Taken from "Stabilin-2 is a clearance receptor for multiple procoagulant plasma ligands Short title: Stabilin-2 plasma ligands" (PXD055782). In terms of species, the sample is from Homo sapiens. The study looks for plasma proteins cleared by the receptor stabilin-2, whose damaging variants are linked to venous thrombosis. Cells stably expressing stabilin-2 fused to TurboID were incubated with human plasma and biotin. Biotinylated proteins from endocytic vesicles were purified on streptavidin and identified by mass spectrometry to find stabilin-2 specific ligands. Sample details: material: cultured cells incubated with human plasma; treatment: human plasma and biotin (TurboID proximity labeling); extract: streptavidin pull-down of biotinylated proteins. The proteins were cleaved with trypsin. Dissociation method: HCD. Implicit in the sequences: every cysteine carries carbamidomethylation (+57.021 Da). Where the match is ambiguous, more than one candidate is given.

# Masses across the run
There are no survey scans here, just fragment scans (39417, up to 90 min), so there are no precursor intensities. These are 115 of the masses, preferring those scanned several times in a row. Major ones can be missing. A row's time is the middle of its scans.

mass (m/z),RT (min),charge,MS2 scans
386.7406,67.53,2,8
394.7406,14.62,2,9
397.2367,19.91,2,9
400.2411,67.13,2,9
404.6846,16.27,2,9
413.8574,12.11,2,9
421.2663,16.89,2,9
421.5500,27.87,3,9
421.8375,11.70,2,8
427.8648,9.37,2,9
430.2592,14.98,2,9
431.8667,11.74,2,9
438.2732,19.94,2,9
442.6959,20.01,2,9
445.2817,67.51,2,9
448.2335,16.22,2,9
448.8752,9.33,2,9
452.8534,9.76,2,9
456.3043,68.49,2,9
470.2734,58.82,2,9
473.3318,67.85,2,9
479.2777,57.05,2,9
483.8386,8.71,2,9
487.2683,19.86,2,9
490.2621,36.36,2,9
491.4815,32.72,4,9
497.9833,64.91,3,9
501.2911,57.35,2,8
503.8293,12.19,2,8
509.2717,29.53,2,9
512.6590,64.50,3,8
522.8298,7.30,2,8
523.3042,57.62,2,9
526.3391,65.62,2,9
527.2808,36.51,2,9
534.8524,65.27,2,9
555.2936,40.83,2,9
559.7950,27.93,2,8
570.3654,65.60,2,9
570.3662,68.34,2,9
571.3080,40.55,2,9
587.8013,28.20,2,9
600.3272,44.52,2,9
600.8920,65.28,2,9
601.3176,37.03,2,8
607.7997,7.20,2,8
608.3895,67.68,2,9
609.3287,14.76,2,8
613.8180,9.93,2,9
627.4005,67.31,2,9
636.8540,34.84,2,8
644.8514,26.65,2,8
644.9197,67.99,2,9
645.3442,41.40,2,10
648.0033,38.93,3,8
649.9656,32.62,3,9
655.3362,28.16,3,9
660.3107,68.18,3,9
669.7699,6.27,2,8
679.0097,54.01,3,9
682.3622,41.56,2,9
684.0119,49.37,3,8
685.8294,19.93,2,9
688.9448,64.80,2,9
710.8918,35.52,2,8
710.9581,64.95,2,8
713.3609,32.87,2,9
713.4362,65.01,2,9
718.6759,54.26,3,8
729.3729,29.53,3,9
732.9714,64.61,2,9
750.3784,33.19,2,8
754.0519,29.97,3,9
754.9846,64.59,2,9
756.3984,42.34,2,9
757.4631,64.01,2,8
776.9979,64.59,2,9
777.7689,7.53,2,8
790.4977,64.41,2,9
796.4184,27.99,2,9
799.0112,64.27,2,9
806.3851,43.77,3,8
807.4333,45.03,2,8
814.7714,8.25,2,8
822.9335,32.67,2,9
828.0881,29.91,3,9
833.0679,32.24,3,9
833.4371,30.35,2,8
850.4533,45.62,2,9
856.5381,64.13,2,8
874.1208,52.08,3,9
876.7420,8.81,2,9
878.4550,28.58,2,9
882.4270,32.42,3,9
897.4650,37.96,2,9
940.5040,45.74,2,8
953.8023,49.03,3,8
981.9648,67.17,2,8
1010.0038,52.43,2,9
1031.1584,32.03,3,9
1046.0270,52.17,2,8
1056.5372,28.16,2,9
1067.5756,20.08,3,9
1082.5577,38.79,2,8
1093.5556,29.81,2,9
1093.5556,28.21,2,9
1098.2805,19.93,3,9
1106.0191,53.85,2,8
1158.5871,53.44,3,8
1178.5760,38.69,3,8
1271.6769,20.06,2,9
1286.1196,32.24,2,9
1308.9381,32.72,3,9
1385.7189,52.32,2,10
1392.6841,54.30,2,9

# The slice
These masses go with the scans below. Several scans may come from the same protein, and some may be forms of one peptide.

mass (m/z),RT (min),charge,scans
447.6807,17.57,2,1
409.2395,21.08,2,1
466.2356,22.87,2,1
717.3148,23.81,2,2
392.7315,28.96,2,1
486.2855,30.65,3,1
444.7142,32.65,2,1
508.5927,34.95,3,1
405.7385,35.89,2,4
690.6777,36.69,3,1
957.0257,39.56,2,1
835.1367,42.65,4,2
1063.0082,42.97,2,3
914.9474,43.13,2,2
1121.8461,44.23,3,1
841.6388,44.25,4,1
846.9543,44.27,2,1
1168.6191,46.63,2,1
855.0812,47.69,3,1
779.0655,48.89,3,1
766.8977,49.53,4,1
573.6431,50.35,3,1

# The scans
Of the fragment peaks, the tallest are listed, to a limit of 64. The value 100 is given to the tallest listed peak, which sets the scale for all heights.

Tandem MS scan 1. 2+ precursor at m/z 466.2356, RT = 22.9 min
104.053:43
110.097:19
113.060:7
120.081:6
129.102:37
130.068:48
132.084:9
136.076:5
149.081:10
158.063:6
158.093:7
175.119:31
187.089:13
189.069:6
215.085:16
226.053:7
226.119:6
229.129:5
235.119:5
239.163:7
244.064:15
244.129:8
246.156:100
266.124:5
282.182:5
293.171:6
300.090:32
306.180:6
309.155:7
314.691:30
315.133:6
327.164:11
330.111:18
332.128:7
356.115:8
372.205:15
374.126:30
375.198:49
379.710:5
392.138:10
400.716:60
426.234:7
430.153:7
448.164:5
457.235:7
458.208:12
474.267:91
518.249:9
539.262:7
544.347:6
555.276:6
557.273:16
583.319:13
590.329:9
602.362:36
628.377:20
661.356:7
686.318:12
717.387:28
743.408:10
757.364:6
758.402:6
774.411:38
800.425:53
Assignments: 175.119 y_1 +R | 246.156 y_2 +A | 375.198 y_3 +E | 474.267 y_4 +V | 602.362 y_5 +K | 717.387 y_6 +D | 774.411 y_7 +G | 158.063 b_1 +(+26)-M | 215.085 b_2 +G | 330.111 b_3 +D | 458.208 b_4 +K | 557.273 b_5 +V | 686.318 b_6 +E | 158.093 y_1-NH3 | 229.129 y_2-NH3 | 293.171 y_5-NH3²⁺ | 539.262 b_5-H2O | 130.068 a_1 | 187.089 a_2 | 457.235 precursor-H2O²⁺ | 244.129 int(DK) | 104.053 imm M
Candidates: {"(+26)-MGDKVEAR": "likely"}
Source protein: Pyruvate carboxylase, mitochondrial (PC, P11498), if the peptide is right

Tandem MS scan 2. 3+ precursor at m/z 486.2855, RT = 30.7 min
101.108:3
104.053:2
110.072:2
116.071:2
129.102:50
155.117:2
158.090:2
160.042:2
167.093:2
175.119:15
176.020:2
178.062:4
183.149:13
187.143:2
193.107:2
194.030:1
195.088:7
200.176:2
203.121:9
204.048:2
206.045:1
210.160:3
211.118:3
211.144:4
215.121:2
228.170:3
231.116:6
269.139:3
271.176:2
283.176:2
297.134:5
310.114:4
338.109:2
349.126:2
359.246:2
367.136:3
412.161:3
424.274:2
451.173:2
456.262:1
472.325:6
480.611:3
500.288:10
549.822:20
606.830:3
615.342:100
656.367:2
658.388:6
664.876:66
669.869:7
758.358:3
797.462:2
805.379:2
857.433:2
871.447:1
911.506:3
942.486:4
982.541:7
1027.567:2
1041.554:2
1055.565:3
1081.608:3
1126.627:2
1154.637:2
Assignments: 175.119 y_1 +R | 472.325 y_4 +IAI | 658.388 y_6 +GE | 500.288 y_9²⁺ +ANR | 549.822 y_10²⁺ +V | 615.342 y_11²⁺ +M | 664.876 y_12²⁺ +V | 228.170 b_2 +KV | 158.090 y_1-NH3 | 271.176 y_2-NH3 | 797.462 y_7-NH3 | 911.506 y_8-NH3 | 982.541 y_9-NH3 | 1081.608 y_10-NH3 | 606.830 y_11-NH3²⁺ | 656.367 y_12-NH3²⁺ | 210.160 b_2-H2O | 211.144 b_2-NH3 | 101.108 a_1 | 200.176 a_2 | 480.611 precursor-NH3³⁺ | 203.121 int(VM-CO) | 231.116 int(VM) | 104.053 imm M
Candidates: {"KVMVANRGEIAIR": "confident"}
Source protein: Pyruvate carboxylase, mitochondrial (PC, P11498)

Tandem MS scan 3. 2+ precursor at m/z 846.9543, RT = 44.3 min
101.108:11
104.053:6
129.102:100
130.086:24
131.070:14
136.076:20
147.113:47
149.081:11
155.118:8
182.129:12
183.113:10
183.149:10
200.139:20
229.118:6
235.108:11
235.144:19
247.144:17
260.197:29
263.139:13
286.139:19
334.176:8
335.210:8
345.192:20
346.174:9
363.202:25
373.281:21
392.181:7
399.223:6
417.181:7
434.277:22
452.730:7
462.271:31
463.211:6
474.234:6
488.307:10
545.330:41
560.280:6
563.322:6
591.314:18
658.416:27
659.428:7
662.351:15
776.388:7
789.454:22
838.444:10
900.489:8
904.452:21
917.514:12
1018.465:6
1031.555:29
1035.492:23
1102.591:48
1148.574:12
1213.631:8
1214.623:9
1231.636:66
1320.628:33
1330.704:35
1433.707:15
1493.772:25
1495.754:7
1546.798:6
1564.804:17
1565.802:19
Assignments: 147.113 y_1 +K | 260.197 y_2 +I | 373.281 y_3 +L | 488.307 y_4 +D | 545.330 y_5 +G | 658.416 y_6 +L | 789.454 y_7 +M | 917.514 y_8 +Q | 1031.555 y_9 +N | 1102.591 y_10 +A | 1231.636 y_11 +E | 1330.704 y_12 +V | 1493.772 y_13 +Y | 1564.804 y_14 +A | 200.139 b_2 +KA | 363.202 b_3 +Y | 462.271 b_4 +V | 591.314 b_5 +E | 662.351 b_6 +A | 776.388 b_7 +N | 904.452 b_8 +Q | 452.730 b_8²⁺ | 1035.492 b_9 +M | 1148.574 b_10 +L | 1320.628 b_12 +GD | 1433.707 b_13 +L | 1546.798 b_14 +I | 129.102 y_1-H2O | 130.086 y_1-NH3 | 900.489 y_8-NH3 | 1213.631 y_11-H2O | 182.129 b_2-H2O | 183.113 b_2-NH3 | 345.192 b_3-H2O | 346.174 b_3-NH3 | 1018.465 b_9-NH3 | 101.108 a_1 | 335.210 a_3 | 434.277 a_4 | 563.322 a_5 | 838.444 precursor-NH3²⁺ | 229.118 int(VE) | 235.108 int(AY) | 235.144 int(YV-CO) | 263.139 int(YV) | 286.139 int(LGD) | 334.176 int(AYV) | 392.181 int(YVE) | 399.223 int(LGDL) | 417.181 int(MLGD) | 104.053 imm M | 136.076 imm Y | 1565.802 y_14+i
Candidates: {"KAYVEANQMLGDLIK": "confident"}
Source protein: Pyruvate carboxylase, mitochondrial (PC, P11498)

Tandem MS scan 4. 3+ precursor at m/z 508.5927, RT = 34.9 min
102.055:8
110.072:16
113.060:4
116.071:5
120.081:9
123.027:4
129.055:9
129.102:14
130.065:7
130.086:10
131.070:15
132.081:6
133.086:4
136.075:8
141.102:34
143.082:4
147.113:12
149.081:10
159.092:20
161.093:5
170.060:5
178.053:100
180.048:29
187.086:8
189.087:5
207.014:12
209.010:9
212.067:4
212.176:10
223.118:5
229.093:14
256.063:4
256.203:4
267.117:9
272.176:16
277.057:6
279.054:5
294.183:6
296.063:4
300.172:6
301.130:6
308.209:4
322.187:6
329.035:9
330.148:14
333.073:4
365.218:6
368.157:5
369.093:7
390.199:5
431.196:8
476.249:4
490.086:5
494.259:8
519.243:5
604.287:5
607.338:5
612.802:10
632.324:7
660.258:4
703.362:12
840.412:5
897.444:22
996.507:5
Assignments: 147.113 y_1 +K | 390.199 y_3 +NE | 519.243 y_4 +E | 632.324 y_5 +L | 703.362 y_6 +A | 840.412 y_7 +H | 897.444 y_8 +G | 996.507 y_9 +V | 612.802 y_11²⁺ +NN | 300.172 b_2 +LW | 129.102 y_1-H2O | 130.086 y_1-NH3 | 187.086 y_3-NH3²⁺ | 604.287 y_11-NH3²⁺ | 494.259 b_9-H2O²⁺ | 272.176 a_2 | 322.187 int(HAL) | 102.055 imm E | 110.072 imm H | 159.092 imm W
Candidates: {"LWNNVGHALENEK": "confident"}
Source protein: Protein O-mannosyl-transferase TMTC3 (TMTC3, Q6ZXV5)

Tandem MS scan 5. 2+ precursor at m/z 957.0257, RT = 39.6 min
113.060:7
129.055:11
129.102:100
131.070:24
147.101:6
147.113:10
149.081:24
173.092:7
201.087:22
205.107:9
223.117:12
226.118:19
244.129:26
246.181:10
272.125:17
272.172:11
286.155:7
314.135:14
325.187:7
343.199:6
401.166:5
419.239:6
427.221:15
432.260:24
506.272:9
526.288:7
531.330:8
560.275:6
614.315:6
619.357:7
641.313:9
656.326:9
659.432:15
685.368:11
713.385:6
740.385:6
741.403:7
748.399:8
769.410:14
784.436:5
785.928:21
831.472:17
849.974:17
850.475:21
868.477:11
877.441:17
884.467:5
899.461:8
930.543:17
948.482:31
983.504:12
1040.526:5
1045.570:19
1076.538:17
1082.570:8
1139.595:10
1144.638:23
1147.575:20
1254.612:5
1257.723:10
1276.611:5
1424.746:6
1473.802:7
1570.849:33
Assignments: 147.113 y_1 +K | 246.181 y_2 +V | 432.260 y_3 +W | 531.330 y_4 +V | 831.472 y_7 +GDK | 930.543 y_8 +V | 1045.570 y_9 +D | 1144.638 y_10 +V | 1257.723 y_11 +I | 1473.802 y_13 +SE | 1570.849 y_14 +P | 785.928 y_14²⁺ | 849.974 y_15²⁺ +K | 343.199 b_3 +VDK | 656.326 b_6 +PSE | 769.410 b_7 +I | 868.477 b_8 +V | 983.504 b_9 +D | 1082.570 b_10 +V | 1139.595 b_11 +G | 1254.612 b_12 +D | 741.403 b_14²⁺ +KV | 129.102 y_1-H2O | 685.368 y_12-NH3²⁺ | 325.187 b_3-H2O | 850.475 b_8-H2O | 244.129 int(DK) | 272.125 int(DVG) | 286.155 int(VW) | 314.135 int(PSE) | 427.221 int(PSEI) | 526.288 int(PSEIV) | 641.313 int(PSEIVD)
Candidates: {"VDKPSEIVDVGDKVWVK": "confident"}
Source protein: Zinc finger CCHC domain-containing protein 17 (ZCCHC17, Q9NP64)

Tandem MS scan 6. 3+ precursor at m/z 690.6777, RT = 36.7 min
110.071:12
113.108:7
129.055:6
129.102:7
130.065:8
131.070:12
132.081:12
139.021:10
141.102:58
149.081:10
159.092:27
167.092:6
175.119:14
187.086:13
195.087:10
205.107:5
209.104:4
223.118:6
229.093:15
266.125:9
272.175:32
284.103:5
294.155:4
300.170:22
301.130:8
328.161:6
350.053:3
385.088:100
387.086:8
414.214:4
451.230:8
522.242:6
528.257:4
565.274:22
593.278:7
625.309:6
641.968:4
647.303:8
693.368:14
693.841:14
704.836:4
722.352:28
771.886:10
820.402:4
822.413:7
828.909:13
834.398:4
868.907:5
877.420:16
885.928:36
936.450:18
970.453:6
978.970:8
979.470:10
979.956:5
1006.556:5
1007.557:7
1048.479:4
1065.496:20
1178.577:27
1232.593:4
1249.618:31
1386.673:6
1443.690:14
Relative to scan 4, the neutral mass is about 546.26 Da heavier. Recurring here: that scan's b_2. Moved by the same mass: scan 4's y_1 to 693.368 (y_5 here), y_3 to 936.450 (y_7 here), y_4 to 1065.496 (y_8 here), y_5 to 1178.577 (y_9 here), y_6 to 1249.618 (y_10 here).
Assignments: 175.119 y_1 +R | 451.230 y_3 +FE | 565.274 y_4 +N | 693.368 y_5 +K | 822.413 y_6 +E | 936.450 y_7 +N | 1065.496 y_8 +E | 1178.577 y_9 +L | 1249.618 y_10 +A | 625.309 y_10²⁺ | 1386.673 y_11 +H | 693.841 y_11²⁺ | 1443.690 y_12 +G | 722.352 y_12²⁺ | 771.886 y_13²⁺ +V | 828.909 y_14²⁺ +N | 885.928 y_15²⁺ +N | 978.970 y_16²⁺ +W | 300.170 b_2 +LW | 414.214 b_3 +N | 528.257 b_4 +N | 1232.593 y_10-NH3 | 820.402 y_14-NH3²⁺ | 877.420 y_15-NH3²⁺ | 970.453 y_16-NH3²⁺ | 272.175 a_2 | 167.092 int(GH-CO) | 195.087 int(GH) | 209.104 int(HA) | 229.093 int(NN) | 266.125 int(GHA) | 294.155 int(VGH) | 301.130 int(WN) | 328.161 int(NNV) | 110.071 imm H | 159.092 imm W | 979.470 y_16²⁺+i
Candidates: {"LWNNVGHALENEKNFER": "confident"}
Source protein: Protein O-mannosyl-transferase TMTC3 (TMTC3, Q6ZXV5)

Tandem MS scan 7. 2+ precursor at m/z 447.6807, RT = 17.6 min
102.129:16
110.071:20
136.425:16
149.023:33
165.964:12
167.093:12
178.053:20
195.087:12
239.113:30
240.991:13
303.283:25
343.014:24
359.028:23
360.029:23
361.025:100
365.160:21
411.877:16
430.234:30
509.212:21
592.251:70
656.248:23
Assignments: 509.212 y_4 | 656.248 y_5 +M(ox) | 239.113 b_2 +TH | 592.251 y_5-CH4SO | 110.071 imm H
Candidates: {"THM(ox)SSCR": "probable"}
Source protein: Zinc finger CCHC domain-containing protein 17 (ZCCHC17, Q9NP64)

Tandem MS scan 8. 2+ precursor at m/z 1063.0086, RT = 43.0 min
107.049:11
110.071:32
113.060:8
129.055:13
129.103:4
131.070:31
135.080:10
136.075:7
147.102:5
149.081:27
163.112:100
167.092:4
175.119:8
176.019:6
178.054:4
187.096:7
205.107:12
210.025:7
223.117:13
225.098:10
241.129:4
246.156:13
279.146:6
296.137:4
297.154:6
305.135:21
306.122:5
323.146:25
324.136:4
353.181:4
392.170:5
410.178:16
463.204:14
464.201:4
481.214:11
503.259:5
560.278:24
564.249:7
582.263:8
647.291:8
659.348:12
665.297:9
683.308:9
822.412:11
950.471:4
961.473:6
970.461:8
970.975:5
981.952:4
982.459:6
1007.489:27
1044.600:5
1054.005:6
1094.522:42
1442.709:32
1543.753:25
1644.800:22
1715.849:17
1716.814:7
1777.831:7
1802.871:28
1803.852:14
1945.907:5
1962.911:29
Assignments: -
Candidates: no peptide assigned

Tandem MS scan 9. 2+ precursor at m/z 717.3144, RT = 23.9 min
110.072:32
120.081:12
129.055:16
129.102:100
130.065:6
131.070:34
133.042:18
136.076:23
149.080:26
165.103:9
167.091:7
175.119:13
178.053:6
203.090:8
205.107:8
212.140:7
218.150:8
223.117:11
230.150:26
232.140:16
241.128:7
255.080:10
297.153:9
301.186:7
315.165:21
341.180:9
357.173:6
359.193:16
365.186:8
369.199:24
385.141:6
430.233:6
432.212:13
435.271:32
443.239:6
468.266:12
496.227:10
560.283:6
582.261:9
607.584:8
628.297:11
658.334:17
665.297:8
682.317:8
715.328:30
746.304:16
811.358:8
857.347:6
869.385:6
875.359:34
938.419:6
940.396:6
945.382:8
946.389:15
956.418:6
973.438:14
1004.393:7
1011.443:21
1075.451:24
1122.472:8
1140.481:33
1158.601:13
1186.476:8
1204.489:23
Assignments: 218.150 y_2 +AK | 365.186 y_3 +M(ox) | 496.227 y_4 +M | 875.359 y_7 +ESY | 1004.393 y_8 +E | 1075.451 y_9 +A | 1204.489 y_10 +E | 230.150 b_2 +TK | 359.193 b_3 +E | 430.233 b_4 +A | 938.419 b_8 | 129.102 y_1-H2O | 301.186 y_3-CH4SO | 857.347 y_7-H2O | 1011.443 y_9-CH4SO | 1186.476 y_10-H2O | 212.140 b_2-H2O | 341.180 b_3-H2O | 136.076 imm Y
Candidates: {"TKEAEESYMM(ox)AK": "probable"}
Source protein: Protein O-mannosyl-transferase TMTC3 (TMTC3, Q6ZXV5)

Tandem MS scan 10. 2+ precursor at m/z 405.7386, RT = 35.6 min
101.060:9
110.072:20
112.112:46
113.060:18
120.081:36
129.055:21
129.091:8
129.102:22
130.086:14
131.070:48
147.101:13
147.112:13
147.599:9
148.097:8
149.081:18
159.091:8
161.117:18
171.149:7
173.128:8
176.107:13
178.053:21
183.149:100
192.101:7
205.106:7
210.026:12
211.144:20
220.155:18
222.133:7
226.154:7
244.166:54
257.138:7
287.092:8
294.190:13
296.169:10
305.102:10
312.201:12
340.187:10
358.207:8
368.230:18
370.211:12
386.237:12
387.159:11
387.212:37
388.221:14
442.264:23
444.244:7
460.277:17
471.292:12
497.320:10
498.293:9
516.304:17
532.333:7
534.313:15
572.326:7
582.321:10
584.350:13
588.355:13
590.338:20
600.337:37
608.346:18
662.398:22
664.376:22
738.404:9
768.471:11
Assignments: 147.112 y_1 +K | 244.166 y_2 +P | 358.207 y_3 +N | 471.292 y_4 +L | 600.337 y_5 +E | 211.144 b_2 +(+26)-AL | 340.187 b_3 +E | 129.102 y_1-H2O | 130.086 y_1-NH3 | 226.154 y_2-H2O | 582.321 y_5-H2O | 183.149 a_2
Candidates: {"(+26)-ALELNPK": "probable"}
Source protein: Protein O-mannosyl-transferase TMTC3 (TMTC3, Q6ZXV5) (or a close relative)

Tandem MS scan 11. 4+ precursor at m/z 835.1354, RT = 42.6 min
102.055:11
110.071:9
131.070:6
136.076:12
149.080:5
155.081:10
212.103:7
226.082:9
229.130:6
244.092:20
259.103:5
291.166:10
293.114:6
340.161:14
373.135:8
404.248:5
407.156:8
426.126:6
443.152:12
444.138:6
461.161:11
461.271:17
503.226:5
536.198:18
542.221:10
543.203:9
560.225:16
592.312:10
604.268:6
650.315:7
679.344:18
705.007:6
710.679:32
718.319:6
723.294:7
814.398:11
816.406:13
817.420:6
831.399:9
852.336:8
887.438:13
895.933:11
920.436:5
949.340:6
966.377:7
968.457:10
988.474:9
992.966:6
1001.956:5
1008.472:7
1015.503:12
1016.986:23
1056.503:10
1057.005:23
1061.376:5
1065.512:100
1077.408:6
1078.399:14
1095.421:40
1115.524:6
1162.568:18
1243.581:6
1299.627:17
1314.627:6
Assignments: 291.166 y_3 +GSK | 404.248 y_4 +L | 461.271 y_5 +G | 592.312 y_6 +M | 679.344 y_7 +S | 816.406 y_8 +H | 887.438 y_9 +A | 1015.503 y_10 +Q | 1162.568 y_11 +F | 1299.627 y_12 +H | 650.315 y_12²⁺ | 814.398 y_15²⁺ +TNL | 895.933 y_16²⁺ +Y | 988.474 y_18²⁺ +GQ | 1016.986 y_19²⁺ +G | 1065.512 y_20²⁺ +P | 710.679 y_20³⁺ | 259.103 b_3 +SGN | 461.161 b_5 +SD | 560.225 b_6 +V | 723.294 b_7 +Y | 852.336 b_8 +E | 966.377 b_9 +N | 1095.421 b_10 +E | 1008.472 y_19-NH3²⁺ | 1056.503 y_20-H2O²⁺ | 1057.005 y_20-NH3²⁺ | 443.152 b_5-H2O | 444.138 b_5-NH3 | 542.221 b_6-H2O | 543.203 b_6-NH3 | 1077.408 b_10-H2O | 1078.399 b_10-NH3 | 155.081 int(PG) | 212.103 int(PGG) | 226.082 int(EN-H2O) | 244.092 int(EN) | 293.114 int(YE) | 340.161 int(PGGQ) | 373.135 int(ENE) | 407.156 int(YEN) | 503.226 int(PGGQY) | 536.198 int(YENE) | 604.268 int(PGGQYT) | 102.055 imm E | 110.071 imm H | 136.076 imm Y
Candidates: {"SGNSDVYENEIPGGQYTNLHFQAHSMGLGSK": "confident"}
Source protein: Pyruvate carboxylase, mitochondrial (PC, P11498)

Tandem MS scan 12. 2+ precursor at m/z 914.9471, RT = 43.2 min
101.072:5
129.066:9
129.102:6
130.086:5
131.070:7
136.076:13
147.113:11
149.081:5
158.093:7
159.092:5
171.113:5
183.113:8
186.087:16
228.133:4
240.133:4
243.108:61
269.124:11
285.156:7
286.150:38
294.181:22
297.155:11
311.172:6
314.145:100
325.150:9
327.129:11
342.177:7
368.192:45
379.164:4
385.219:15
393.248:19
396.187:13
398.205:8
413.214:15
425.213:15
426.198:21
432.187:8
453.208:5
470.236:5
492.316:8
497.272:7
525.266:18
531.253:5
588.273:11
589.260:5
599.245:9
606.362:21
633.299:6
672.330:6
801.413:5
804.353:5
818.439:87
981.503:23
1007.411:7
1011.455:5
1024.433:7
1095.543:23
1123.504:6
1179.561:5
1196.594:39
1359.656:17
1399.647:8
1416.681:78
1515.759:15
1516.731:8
Assignments: 147.113 y_1 +K | 294.181 y_2 +F | 393.248 y_3 +V | 492.316 y_4 +V | 606.362 y_5 +N | 818.439 y_7 +PD | 981.503 y_8 +Y | 1095.543 y_9 +N | 1196.594 y_10 +T | 1359.656 y_11 +Y | 1416.681 y_12 +G | 1515.759 y_13 +V | 129.066 b_2 +GA | 243.108 b_3 +N | 314.145 b_4 +A | 413.214 b_5 +V | 470.236 b_6 +G | 633.299 b_7 +Y | 1011.455 b_10 +TNY | 129.102 y_1-H2O | 130.086 y_1-NH3 | 801.413 y_7-NH3 | 1179.561 y_10-NH3 | 1399.647 y_12-NH3 | 396.187 b_5-NH3 | 453.208 b_6-NH3 | 101.072 a_2 | 286.150 a_4 | 385.219 a_5 | 158.093 int(AN-CO) | 171.113 int(AV) | 186.087 int(AN) | 228.133 int(AVG) | 285.156 int(NAV) | 327.129 int(PDN) | 342.177 int(NAVG) | 426.198 int(PDNV) | 525.266 int(PDNVV) | 672.330 int(PDNVVF) | 136.076 imm Y
Candidates: {"GANAVGYTNYPDNVVFK": "confident"}
Source protein: Pyruvate carboxylase, mitochondrial (PC, P11498)

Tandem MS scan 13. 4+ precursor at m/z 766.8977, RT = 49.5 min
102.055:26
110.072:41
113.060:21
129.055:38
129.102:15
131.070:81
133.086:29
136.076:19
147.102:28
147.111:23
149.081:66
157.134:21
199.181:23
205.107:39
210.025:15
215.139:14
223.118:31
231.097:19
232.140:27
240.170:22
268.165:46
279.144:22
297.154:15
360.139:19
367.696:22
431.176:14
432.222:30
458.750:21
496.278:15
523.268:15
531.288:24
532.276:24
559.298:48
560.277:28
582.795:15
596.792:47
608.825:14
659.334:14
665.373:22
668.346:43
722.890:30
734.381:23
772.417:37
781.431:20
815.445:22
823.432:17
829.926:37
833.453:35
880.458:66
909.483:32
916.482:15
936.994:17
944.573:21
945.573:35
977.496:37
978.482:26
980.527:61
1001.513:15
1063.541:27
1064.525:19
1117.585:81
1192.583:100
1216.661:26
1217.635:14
Assignments: 232.140 y_2 +GR | 432.222 y_4 +AE | 531.288 y_5 +V | 668.346 y_6 +H | 781.431 y_7 +I | 909.483 y_8 +Q | 980.527 y_9 +A | 1117.585 y_10 +H | 559.298 y_10²⁺ | 1216.661 y_11 +V | 608.825 y_11²⁺ | 665.373 y_12²⁺ +L | 722.890 y_13²⁺ +D | 772.417 y_14²⁺ +V | 829.926 y_15²⁺ +D | 880.458 y_16²⁺ +T | 936.994 y_17²⁺ +I | 1001.513 y_18²⁺ +E | 268.165 b_2 +(+26)-LQ | 496.278 b_4 +VE | 734.381 b_6 +HT | 367.696 b_6²⁺ | 833.453 b_7 +V | 1063.541 b_9 +TE | 532.276 b_9²⁺ | 1192.583 b_10 +E | 596.792 b_10²⁺ | 815.445 b_7-H2O | 916.482 b_8-H2O | 458.750 b_8-H2O²⁺ | 523.268 b_9-H2O²⁺ | 240.170 a_2 | 215.139 int(IT) | 231.097 int(TE) | 360.139 int(TEE) | 431.176 int(TDVD) | 102.055 imm E | 110.072 imm H
Candidates: {"(+26)-LQVEHTVTEEITDVDLVHAQIHVAEGR": "possible"}
Source protein: Pyruvate carboxylase, mitochondrial (PC, P11498), if the peptide is right

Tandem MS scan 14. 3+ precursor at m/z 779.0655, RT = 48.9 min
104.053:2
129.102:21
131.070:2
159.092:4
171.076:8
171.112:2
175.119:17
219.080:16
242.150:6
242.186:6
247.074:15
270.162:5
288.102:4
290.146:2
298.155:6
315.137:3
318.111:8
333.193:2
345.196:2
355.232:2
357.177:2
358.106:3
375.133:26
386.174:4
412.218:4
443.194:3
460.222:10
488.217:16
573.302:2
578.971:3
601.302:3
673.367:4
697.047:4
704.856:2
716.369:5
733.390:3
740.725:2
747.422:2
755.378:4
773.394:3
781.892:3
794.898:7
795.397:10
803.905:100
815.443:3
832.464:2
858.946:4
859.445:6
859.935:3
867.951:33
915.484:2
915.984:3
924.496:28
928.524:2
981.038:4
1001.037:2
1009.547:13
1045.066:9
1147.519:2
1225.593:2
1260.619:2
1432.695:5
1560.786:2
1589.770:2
Assignments: 175.119 y_1 +R | 290.146 y_2 +D | 733.390 y_6 | 832.464 y_7 +V | 704.856 y_12²⁺ | 755.378 y_13²⁺ +T | 803.905 y_14²⁺ +P | 867.951 y_15²⁺ +K | 924.496 y_16²⁺ +L | 981.038 y_17²⁺ +L | 1009.547 y_18²⁺ +G | 673.367 y_18³⁺ | 1045.066 y_19²⁺ +A | 697.047 y_19³⁺ | 740.725 y_20³⁺ +M | 247.074 b_2 +DM | 318.111 b_3 +A | 375.133 b_4 +G | 488.217 b_5 +L | 601.302 b_6 +L | 716.369 y_6-NH3 | 815.443 y_7-NH3 | 928.524 y_8-NH3 | 1589.770 y_14-NH3 | 794.898 y_14-H2O²⁺ | 795.397 y_14-NH3²⁺ | 858.946 y_15-H2O²⁺ | 859.445 y_15-NH3²⁺ | 915.484 y_16-H2O²⁺ | 915.984 y_16-NH3²⁺ | 1001.037 y_18-NH3²⁺ | 219.080 a_2 | 460.222 a_5 | 573.302 a_6 | 773.394 precursor-NH3³⁺ | 171.112 int(GL) | 242.150 int(AGL) | 242.186 int(LK) | 355.232 int(AGLL) | 104.053 imm M
Candidates: {"DMAGLLKPTACTMLVSSLRDR": "confident"}
Source protein: Pyruvate carboxylase, mitochondrial (PC, P11498)

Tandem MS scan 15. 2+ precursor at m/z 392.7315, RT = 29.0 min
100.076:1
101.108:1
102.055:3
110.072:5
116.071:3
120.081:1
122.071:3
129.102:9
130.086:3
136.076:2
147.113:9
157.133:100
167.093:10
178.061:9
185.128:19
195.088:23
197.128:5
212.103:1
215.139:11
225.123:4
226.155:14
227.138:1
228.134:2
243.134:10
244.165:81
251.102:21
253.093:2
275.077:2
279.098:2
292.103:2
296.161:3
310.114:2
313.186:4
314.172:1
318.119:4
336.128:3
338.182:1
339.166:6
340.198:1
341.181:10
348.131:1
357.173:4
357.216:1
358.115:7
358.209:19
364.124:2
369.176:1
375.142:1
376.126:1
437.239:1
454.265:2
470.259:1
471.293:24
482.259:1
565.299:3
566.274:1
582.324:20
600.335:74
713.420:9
Against scan 10, the neutral mass is about 26.01 Da lighter. The peaks in common include that scan's y_1, y_2, y_3, y_4 and y_5. Shifted by that mass: that scan's b_2 to 185.128, b_3 to 314.172.
Assignments: 147.113 y_1 +K | 244.165 y_2 +P | 358.209 y_3 +N | 471.293 y_4 +L | 600.335 y_5 +E | 713.420 y_6 +L | 357.216 y_6²⁺ | 185.128 b_2 +AL | 314.172 b_3 +E | 129.102 y_1-H2O | 130.086 y_1-NH3 | 226.155 y_2-H2O | 227.138 y_2-NH3 | 340.198 y_3-H2O | 341.181 y_3-NH3 | 454.265 y_4-NH3 | 582.324 y_5-H2O | 296.161 b_3-H2O | 157.133 a_2 | 212.103 int(NP) | 215.139 int(LE-CO) | 225.123 int(LE-H2O) | 228.134 int(LN) | 243.134 int(LE) | 470.259 int(LELN) | 101.108 imm K | 102.055 imm E
Candidates: {"ALELNPK": "confident"}
Source protein: Protein O-mannosyl-transferase TMTC3 (TMTC3, Q6ZXV5) (or a close relative)

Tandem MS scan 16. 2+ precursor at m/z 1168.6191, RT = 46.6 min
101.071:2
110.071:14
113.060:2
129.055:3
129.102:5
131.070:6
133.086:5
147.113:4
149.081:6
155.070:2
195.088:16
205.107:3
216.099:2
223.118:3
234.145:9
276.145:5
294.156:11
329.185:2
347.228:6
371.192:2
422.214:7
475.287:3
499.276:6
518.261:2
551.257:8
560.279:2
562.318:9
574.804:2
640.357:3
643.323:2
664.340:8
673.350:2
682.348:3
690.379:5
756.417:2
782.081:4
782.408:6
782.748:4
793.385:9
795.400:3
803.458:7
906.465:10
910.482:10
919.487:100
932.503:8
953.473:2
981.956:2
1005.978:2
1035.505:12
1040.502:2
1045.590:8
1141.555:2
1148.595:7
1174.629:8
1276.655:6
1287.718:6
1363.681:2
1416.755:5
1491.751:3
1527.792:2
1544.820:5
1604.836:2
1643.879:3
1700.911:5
Assignments: 147.113 y_1 +K | 234.145 y_2 +S | 347.228 y_3 +L | 475.287 y_4 +Q | 562.318 y_5 +S | 690.379 y_6 +Q | 803.458 y_7 +L | 932.503 y_8 +E | 1045.590 y_9 +I | 1174.629 y_10 +E | 1287.718 y_11 +L | 1416.755 y_12 +E | 1544.820 y_13 +Q | 1643.879 y_14 +V | 1700.911 y_15 +G | 919.487 y_16²⁺ +H | 129.102 y_1-H2O | 673.350 y_6-NH3 | 1527.792 y_13-NH3 | 910.482 y_16-H2O²⁺ | 195.088 int(HG) | 216.099 int(QS) | 294.156 int(HGV) | 329.185 int(LQS) | 371.192 int(QEL) | 422.214 int(HGVQ) | 101.071 imm Q | 110.071 imm H
Candidates: {"TQLRHGVQELEIELQSQLSK": "probable"}
Source protein: Keratin, type I cytoskeletal 9 (KRT9, P35527) (or a close relative), a common contaminant

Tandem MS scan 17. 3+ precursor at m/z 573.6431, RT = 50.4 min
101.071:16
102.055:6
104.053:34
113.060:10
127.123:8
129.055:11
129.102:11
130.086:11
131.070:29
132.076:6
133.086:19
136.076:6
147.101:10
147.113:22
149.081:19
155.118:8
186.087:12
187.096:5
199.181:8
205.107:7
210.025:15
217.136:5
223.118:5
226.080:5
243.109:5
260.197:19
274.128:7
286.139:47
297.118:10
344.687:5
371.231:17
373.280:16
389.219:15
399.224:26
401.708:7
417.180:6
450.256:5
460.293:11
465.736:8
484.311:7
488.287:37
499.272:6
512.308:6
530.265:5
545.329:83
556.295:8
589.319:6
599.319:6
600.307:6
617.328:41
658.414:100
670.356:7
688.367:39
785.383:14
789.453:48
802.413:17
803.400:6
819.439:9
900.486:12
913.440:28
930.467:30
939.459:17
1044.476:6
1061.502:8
Against scan 3, the neutral mass is about 26.01 Da heavier. Shared peaks include scan 3's y_1, y_2, y_3, y_5, y_6 and y_7. Shifted by that mass: scan 3's b_3 to 389.219, b_4 to 488.287, b_5 to 617.328, b_6 to 688.367, b_7 to 802.413.
Assignments: 147.113 y_1 +K | 260.197 y_2 +I | 373.280 y_3 +L | 545.329 y_5 +GD | 658.414 y_6 +L | 789.453 y_7 +M | 155.118 b_1 +(+26)-K | 389.219 b_3 +AY | 488.287 b_4 +V | 617.328 b_5 +E | 688.367 b_6 +A | 344.687 b_6²⁺ | 802.413 b_7 +N | 401.708 b_7²⁺ | 930.467 b_8 +Q | 465.736 b_8²⁺ | 1061.502 b_9 +M | 129.102 y_1-H2O | 130.086 y_1-NH3 | 900.486 y_8-NH3 | 450.256 y_8-H2O²⁺ | 599.319 b_5-H2O | 600.307 b_5-NH3 | 670.356 b_6-H2O | 785.383 b_7-NH3 | 913.440 b_8-NH3 | 1044.476 b_9-NH3 | 127.123 a_1 | 460.293 a_4 | 186.087 int(AN) | 243.109 int(NQ) | 286.139 int(LGD) | 399.224 int(LGDL) | 417.180 int(MLGD) | 101.071 imm Q | 102.055 imm E | 104.053 imm M | 136.076 imm Y
Candidates: {"(+26)-KAYVEANQMLGDLIK": "probable"}
Source protein: Pyruvate carboxylase, mitochondrial (PC, P11498)

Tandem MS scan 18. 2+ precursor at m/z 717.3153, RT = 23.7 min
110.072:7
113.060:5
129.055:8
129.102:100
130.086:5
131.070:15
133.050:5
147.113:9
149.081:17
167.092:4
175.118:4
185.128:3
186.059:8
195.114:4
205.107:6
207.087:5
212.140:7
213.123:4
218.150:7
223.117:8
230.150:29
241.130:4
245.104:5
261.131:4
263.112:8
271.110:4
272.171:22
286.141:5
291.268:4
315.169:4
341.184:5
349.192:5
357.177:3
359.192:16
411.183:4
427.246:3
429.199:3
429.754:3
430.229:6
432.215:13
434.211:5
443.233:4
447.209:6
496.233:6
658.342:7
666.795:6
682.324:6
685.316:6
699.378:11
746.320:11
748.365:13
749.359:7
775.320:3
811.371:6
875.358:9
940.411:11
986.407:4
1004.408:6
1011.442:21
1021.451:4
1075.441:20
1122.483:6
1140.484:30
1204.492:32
Same precursor as scan 9 and at about the same time. A modification may sit on another residue here, which would move the fragments between the two sites. Shared peaks include scan 9's b_2, b_3, b_4, y_2, y_7, y_8, y_9 and y_10.
Assignments: 147.113 y_1 +K | 218.150 y_2 +A | 349.192 y_3 +M | 746.320 y_6 +SYM(ox) | 875.358 y_7 +E | 1004.408 y_8 +E | 1075.441 y_9 +A | 1204.492 y_10 +E | 666.795 y_11²⁺ +K | 230.150 b_2 +TK | 359.192 b_3 +E | 430.229 b_4 +A | 129.102 y_1-H2O | 130.086 y_1-NH3 | 682.324 y_6-CH4SO | 811.371 y_7-CH4SO | 940.411 y_8-CH4SO | 1011.442 y_9-CH4SO | 1140.484 y_10-CH4SO | 212.140 b_2-H2O | 213.123 b_2-NH3 | 341.184 b_3-H2O | 1021.451 b_9-CH4SO | 685.316 precursor-CH4SO²⁺
Candidates: {"TKEAEESYM(ox)MAK": "probable", "TKEAEESYMM(ox)AK": "unlikely"}
The fragments leave the site open.
Source protein: Protein O-mannosyl-transferase TMTC3 (TMTC3, Q6ZXV5)

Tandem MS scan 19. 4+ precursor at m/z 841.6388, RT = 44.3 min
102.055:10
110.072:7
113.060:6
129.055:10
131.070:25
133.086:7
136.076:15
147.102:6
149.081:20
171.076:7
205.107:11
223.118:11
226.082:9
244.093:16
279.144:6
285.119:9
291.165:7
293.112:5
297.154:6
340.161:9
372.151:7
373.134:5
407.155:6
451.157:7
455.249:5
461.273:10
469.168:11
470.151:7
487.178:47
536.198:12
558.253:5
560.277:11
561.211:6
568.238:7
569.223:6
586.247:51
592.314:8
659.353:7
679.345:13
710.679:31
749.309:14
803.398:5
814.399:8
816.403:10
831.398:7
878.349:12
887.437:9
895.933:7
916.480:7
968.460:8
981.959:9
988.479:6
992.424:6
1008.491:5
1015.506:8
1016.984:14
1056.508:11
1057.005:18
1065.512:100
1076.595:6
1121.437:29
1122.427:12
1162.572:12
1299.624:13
Against scan 11, this peptide measures about 26.01 Da heavier. The peaks in common include scan 11's y_11, y_12, y_15²⁺, y_16²⁺, y_18²⁺, y_19²⁺, y_20²⁺ and y_20³⁺. Shifted by that mass: that scan's b_3 to 285.119, b_5 to 487.178, b_6 to 586.247, b_7 to 749.309, b_8 to 878.349.
Assignments: 291.165 y_3 +GSK | 461.273 y_5 +GL | 592.314 y_6 +M | 679.345 y_7 +S | 816.403 y_8 +H | 887.437 y_9 +A | 1015.506 y_10 +Q | 1162.572 y_11 +F | 1299.624 y_12 +H | 814.399 y_15²⁺ +TNL | 895.933 y_16²⁺ +Y | 988.479 y_18²⁺ +GQ | 1016.984 y_19²⁺ +G | 1065.512 y_20²⁺ +P | 710.679 y_20³⁺ | 171.076 b_2 +(+26)-SG | 285.119 b_3 +N | 372.151 b_4 +S | 487.178 b_5 +D | 586.247 b_6 +V | 749.309 b_7 +Y | 878.349 b_8 +E | 1121.437 b_10 +NE | 1056.508 y_20-H2O²⁺ | 1057.005 y_20-NH3²⁺ | 469.168 b_5-H2O | 470.151 b_5-NH3 | 568.238 b_6-H2O | 569.223 b_6-NH3 | 558.253 a_6 | 226.082 int(EN-H2O) | 244.093 int(EN) | 293.112 int(YE) | 340.161 int(PGGQ) | 373.134 int(ENE) | 407.155 int(YEN) | 536.198 int(YENE) | 102.055 imm E | 110.072 imm H | 136.076 imm Y
Candidates: {"(+26)-SGNSDVYENEIPGGQYTNLHFQAHSMGLGSK": "probable"}
Source protein: Pyruvate carboxylase, mitochondrial (PC, P11498)

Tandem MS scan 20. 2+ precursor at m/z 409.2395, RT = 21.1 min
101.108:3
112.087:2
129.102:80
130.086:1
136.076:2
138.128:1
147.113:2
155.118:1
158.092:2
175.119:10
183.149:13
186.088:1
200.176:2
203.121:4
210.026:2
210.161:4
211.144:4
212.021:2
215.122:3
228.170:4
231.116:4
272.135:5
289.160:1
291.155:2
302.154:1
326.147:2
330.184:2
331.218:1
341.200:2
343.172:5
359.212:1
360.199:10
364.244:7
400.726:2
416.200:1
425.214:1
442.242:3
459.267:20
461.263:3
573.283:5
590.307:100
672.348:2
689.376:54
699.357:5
Assignments: 175.119 y_1 +R | 289.160 y_2 +N | 360.199 y_3 +A | 459.267 y_4 +V | 590.307 y_5 +M | 689.376 y_6 +V | 228.170 b_2 +KV | 359.212 b_3 +M | 158.092 y_1-NH3 | 272.135 y_2-NH3 | 343.172 y_3-NH3 | 442.242 y_4-NH3 | 573.283 y_5-NH3 | 672.348 y_6-NH3 | 210.161 b_2-H2O | 211.144 b_2-NH3 | 341.200 b_3-H2O | 101.108 a_1 | 200.176 a_2 | 331.218 a_3 | 400.726 precursor-NH3²⁺ | 186.088 int(AN) | 203.121 int(VM-CO) | 231.116 int(VM) | 302.154 int(MVA) | 330.184 int(VMV) | 112.087 imm R-NH3
Candidates: {"KVMVANR": "confident"}
Source protein: Pyruvate carboxylase, mitochondrial (PC, P11498)

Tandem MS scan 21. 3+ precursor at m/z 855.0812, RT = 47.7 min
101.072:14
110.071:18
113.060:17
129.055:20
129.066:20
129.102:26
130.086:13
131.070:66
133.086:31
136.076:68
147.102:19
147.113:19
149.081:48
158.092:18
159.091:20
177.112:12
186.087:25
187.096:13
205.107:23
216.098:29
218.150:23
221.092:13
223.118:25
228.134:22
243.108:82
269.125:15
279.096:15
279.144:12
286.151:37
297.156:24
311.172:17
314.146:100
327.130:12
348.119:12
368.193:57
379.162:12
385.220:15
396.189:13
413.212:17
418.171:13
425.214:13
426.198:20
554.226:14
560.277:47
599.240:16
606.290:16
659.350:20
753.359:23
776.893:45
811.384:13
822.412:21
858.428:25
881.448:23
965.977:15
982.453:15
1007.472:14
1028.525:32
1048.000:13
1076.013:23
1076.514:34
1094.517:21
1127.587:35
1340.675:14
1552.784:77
Compared with scan 12, the neutral mass is about 734.34 Da heavier. Recurring here: that scan's b_2, b_3, b_4, b_5 and y_1. Shifted by that mass: that scan's y_2 to 1028.525 (y_8 here), y_3 to 1127.587 (y_9 here), y_7 to 1552.784 (y_13 here).
Assignments: 147.113 y_1 +K | 218.150 y_2 +A | 606.290 y_5 +CEV | 753.359 y_6 +F | 881.448 y_7 +K | 1028.525 y_8 +F | 1127.587 y_9 +V | 1552.784 y_13 | 776.893 y_13²⁺ | 858.428 y_14²⁺ +Y | 965.977 y_16²⁺ +TN | 1076.013 y_18²⁺ +GY | 129.066 b_2 +GA | 243.108 b_3 +N | 314.146 b_4 +A | 413.212 b_5 +V | 129.102 y_1-H2O | 130.086 y_1-NH3 | 396.189 b_5-NH3 | 101.072 a_2 | 286.151 a_4 | 385.220 a_5 | 158.092 int(AN-CO) | 186.087 int(AN) | 216.098 int(TN) | 221.092 int(GY) | 228.134 int(AVG) | 327.130 int(PDN) | 379.162 int(YTN) | 426.198 int(PDNV) | 136.076 imm Y | 1076.514 y_18²⁺+i
Candidates: {"GANAVGYTNYPDNVVFKFCEVAK": "confident"}
Source protein: Pyruvate carboxylase, mitochondrial (PC, P11498)

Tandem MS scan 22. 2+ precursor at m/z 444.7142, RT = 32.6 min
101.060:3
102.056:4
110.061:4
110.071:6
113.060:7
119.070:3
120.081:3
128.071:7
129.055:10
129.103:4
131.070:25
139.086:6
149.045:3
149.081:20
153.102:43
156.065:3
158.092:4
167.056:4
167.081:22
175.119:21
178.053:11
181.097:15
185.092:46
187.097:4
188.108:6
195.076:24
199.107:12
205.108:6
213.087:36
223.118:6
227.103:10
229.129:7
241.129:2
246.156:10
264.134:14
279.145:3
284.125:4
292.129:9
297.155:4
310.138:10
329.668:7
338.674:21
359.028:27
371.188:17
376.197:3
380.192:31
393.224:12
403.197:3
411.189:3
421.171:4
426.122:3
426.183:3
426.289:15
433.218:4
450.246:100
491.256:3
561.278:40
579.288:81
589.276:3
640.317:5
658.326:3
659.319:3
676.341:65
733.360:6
Assignments: 175.119 y_1 +R | 246.156 y_2 +A | 393.224 y_3 +F | 450.246 y_4 +G | 579.288 y_5 +E | 676.341 y_6 +P | 338.674 y_6²⁺ | 733.360 y_7 +G | 156.065 b_1 +(+26)-E | 213.087 b_2 +G | 310.138 b_3 +P | 158.092 y_1-NH3 | 229.129 y_2-NH3 | 376.197 y_3-NH3 | 433.218 y_4-NH3 | 561.278 y_5-H2O | 658.326 y_6-H2O | 659.319 y_6-NH3 | 329.668 y_6-H2O²⁺ | 195.076 b_2-H2O | 292.129 b_3-H2O | 421.171 b_4-H2O | 128.071 a_1 | 185.092 a_2 | 199.107 int(PE-CO) | 227.103 int(PE) | 284.125 int(GPE) | 102.056 imm E | 120.081 imm F
Candidates: {"(+26)-EGPEGFAR": "probable"}
Source protein: Pyruvate carboxylase, mitochondrial (PC, P11498)

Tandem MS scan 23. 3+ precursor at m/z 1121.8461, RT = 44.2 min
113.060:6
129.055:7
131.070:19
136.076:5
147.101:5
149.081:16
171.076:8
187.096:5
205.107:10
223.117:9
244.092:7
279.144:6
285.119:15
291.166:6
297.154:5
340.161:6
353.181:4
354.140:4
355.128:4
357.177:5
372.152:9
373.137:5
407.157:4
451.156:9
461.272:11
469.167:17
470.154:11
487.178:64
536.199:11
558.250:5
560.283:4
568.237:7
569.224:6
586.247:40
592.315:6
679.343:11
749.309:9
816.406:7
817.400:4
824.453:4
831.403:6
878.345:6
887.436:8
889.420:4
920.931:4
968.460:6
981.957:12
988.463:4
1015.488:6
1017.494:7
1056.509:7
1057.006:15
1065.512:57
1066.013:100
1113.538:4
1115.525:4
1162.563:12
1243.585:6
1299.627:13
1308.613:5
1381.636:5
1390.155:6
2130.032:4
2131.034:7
The same neutral mass as scan 19, at another charge and at about the same time. Shared peaks include that scan's y_7, y_8, y_9, y_10, y_11, y_12, y_18²⁺ and y_20²⁺.
Assignments: 291.166 y_3 +GSK | 461.272 y_5 +GL | 592.315 y_6 +M | 679.343 y_7 +S | 816.406 y_8 +H | 887.436 y_9 +A | 1015.488 y_10 +Q | 1162.563 y_11 +F | 1299.627 y_12 +H | 988.463 y_18²⁺ | 2130.032 y_20 +PG | 1065.512 y_20²⁺ | 1243.585 y_23²⁺ +NEI | 171.076 b_2 +(+26)-SG | 285.119 b_3 +N | 372.152 b_4 +S | 487.178 b_5 +D | 586.247 b_6 +V | 749.309 b_7 +Y | 878.345 b_8 +E | 1056.509 y_20-H2O²⁺ | 1057.006 y_20-NH3²⁺ | 1113.538 y_21-NH3²⁺ | 354.140 b_4-H2O | 355.128 b_4-NH3 | 469.167 b_5-H2O | 470.154 b_5-NH3 | 568.237 b_6-H2O | 569.224 b_6-NH3 | 558.250 a_6 | 244.092 int(EN) | 340.161 int(PGGQ) | 357.177 int(NEI) | 373.137 int(ENE) | 407.157 int(YEN) | 536.199 int(YENE) | 136.076 imm Y | 1066.013 y_20²⁺+i | 2131.034 y_20+i
Candidates: {"(+26)-SGNSDVYENEIPGGQYTNLHFQAHSMGLGSK": "probable"}
Source protein: Pyruvate carboxylase, mitochondrial (PC, P11498)

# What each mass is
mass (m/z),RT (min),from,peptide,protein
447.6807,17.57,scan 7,THM(ox)SSCR,ZCCHC17
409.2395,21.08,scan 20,KVMVANR,PC
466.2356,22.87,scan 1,(+26)-MGDKVEAR (uncertain),"PC, if the peptide is right"
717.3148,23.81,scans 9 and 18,TKEAEESYM(ox)MAK (site uncertain),TMTC3
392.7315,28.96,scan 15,ALELNPK,TMTC3 (or a close relative)
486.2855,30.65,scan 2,KVMVANRGEIAIR,PC
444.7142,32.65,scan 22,(+26)-EGPEGFAR,PC
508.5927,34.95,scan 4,LWNNVGHALENEK,TMTC3
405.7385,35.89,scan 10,(+26)-ALELNPK,TMTC3 (or a close relative)
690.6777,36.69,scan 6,LWNNVGHALENEKNFER,TMTC3
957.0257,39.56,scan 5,VDKPSEIVDVGDKVWVK,ZCCHC17
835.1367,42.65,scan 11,SGNSDVYENEIPGGQYTNLHFQAHSMGLGSK,PC
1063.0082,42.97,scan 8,no label,-
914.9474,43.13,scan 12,GANAVGYTNYPDNVVFK,PC
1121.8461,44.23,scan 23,(+26)-SGNSDVYENEIPGGQYTNLHFQAHSMGLGSK,PC
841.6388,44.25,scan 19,(+26)-SGNSDVYENEIPGGQYTNLHFQAHSMGLGSK,PC
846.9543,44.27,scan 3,KAYVEANQMLGDLIK,PC
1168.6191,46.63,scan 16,TQLRHGVQELEIELQSQLSK,"KRT9 (or a close relative), a contaminant"
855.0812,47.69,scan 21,GANAVGYTNYPDNVVFKFCEVAK,PC
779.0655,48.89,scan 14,DMAGLLKPTACTMLVSSLRDR,PC
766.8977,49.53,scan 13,(+26)-LQVEHTVTEEITDVDLVHAQIHVAEGR (uncertain),"PC, if the peptide is right"
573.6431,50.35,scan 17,(+26)-KAYVEANQMLGDLIK,PC

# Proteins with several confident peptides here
- Scans 2, 3, 11, 12, 14, 17, 19, 20, 21, 22 and 23: 8 peptides of Pyruvate carboxylase, mitochondrial (PC, P11498). These scans cover residues 39-51, 548-555, 645-667, 742-762, 856-886 and 892-906 of its 1178 residues. Scans 1 and 13 may belong here too.
- Scans 4, 6, 9, 10, 15 and 18: 4 peptides of Protein O-mannosyl-transferase TMTC3 (TMTC3, Q6ZXV5). These scans cover residues 448-464, 496-507 and 624-630 of its 915 residues. 1 of the peptides could also come from a close relative.
- Scans 5 and 7: 2 peptides of Zinc finger CCHC domain-containing protein 17 (ZCCHC17, Q9NP64). These scans cover residues 47-70 of its 241 residues.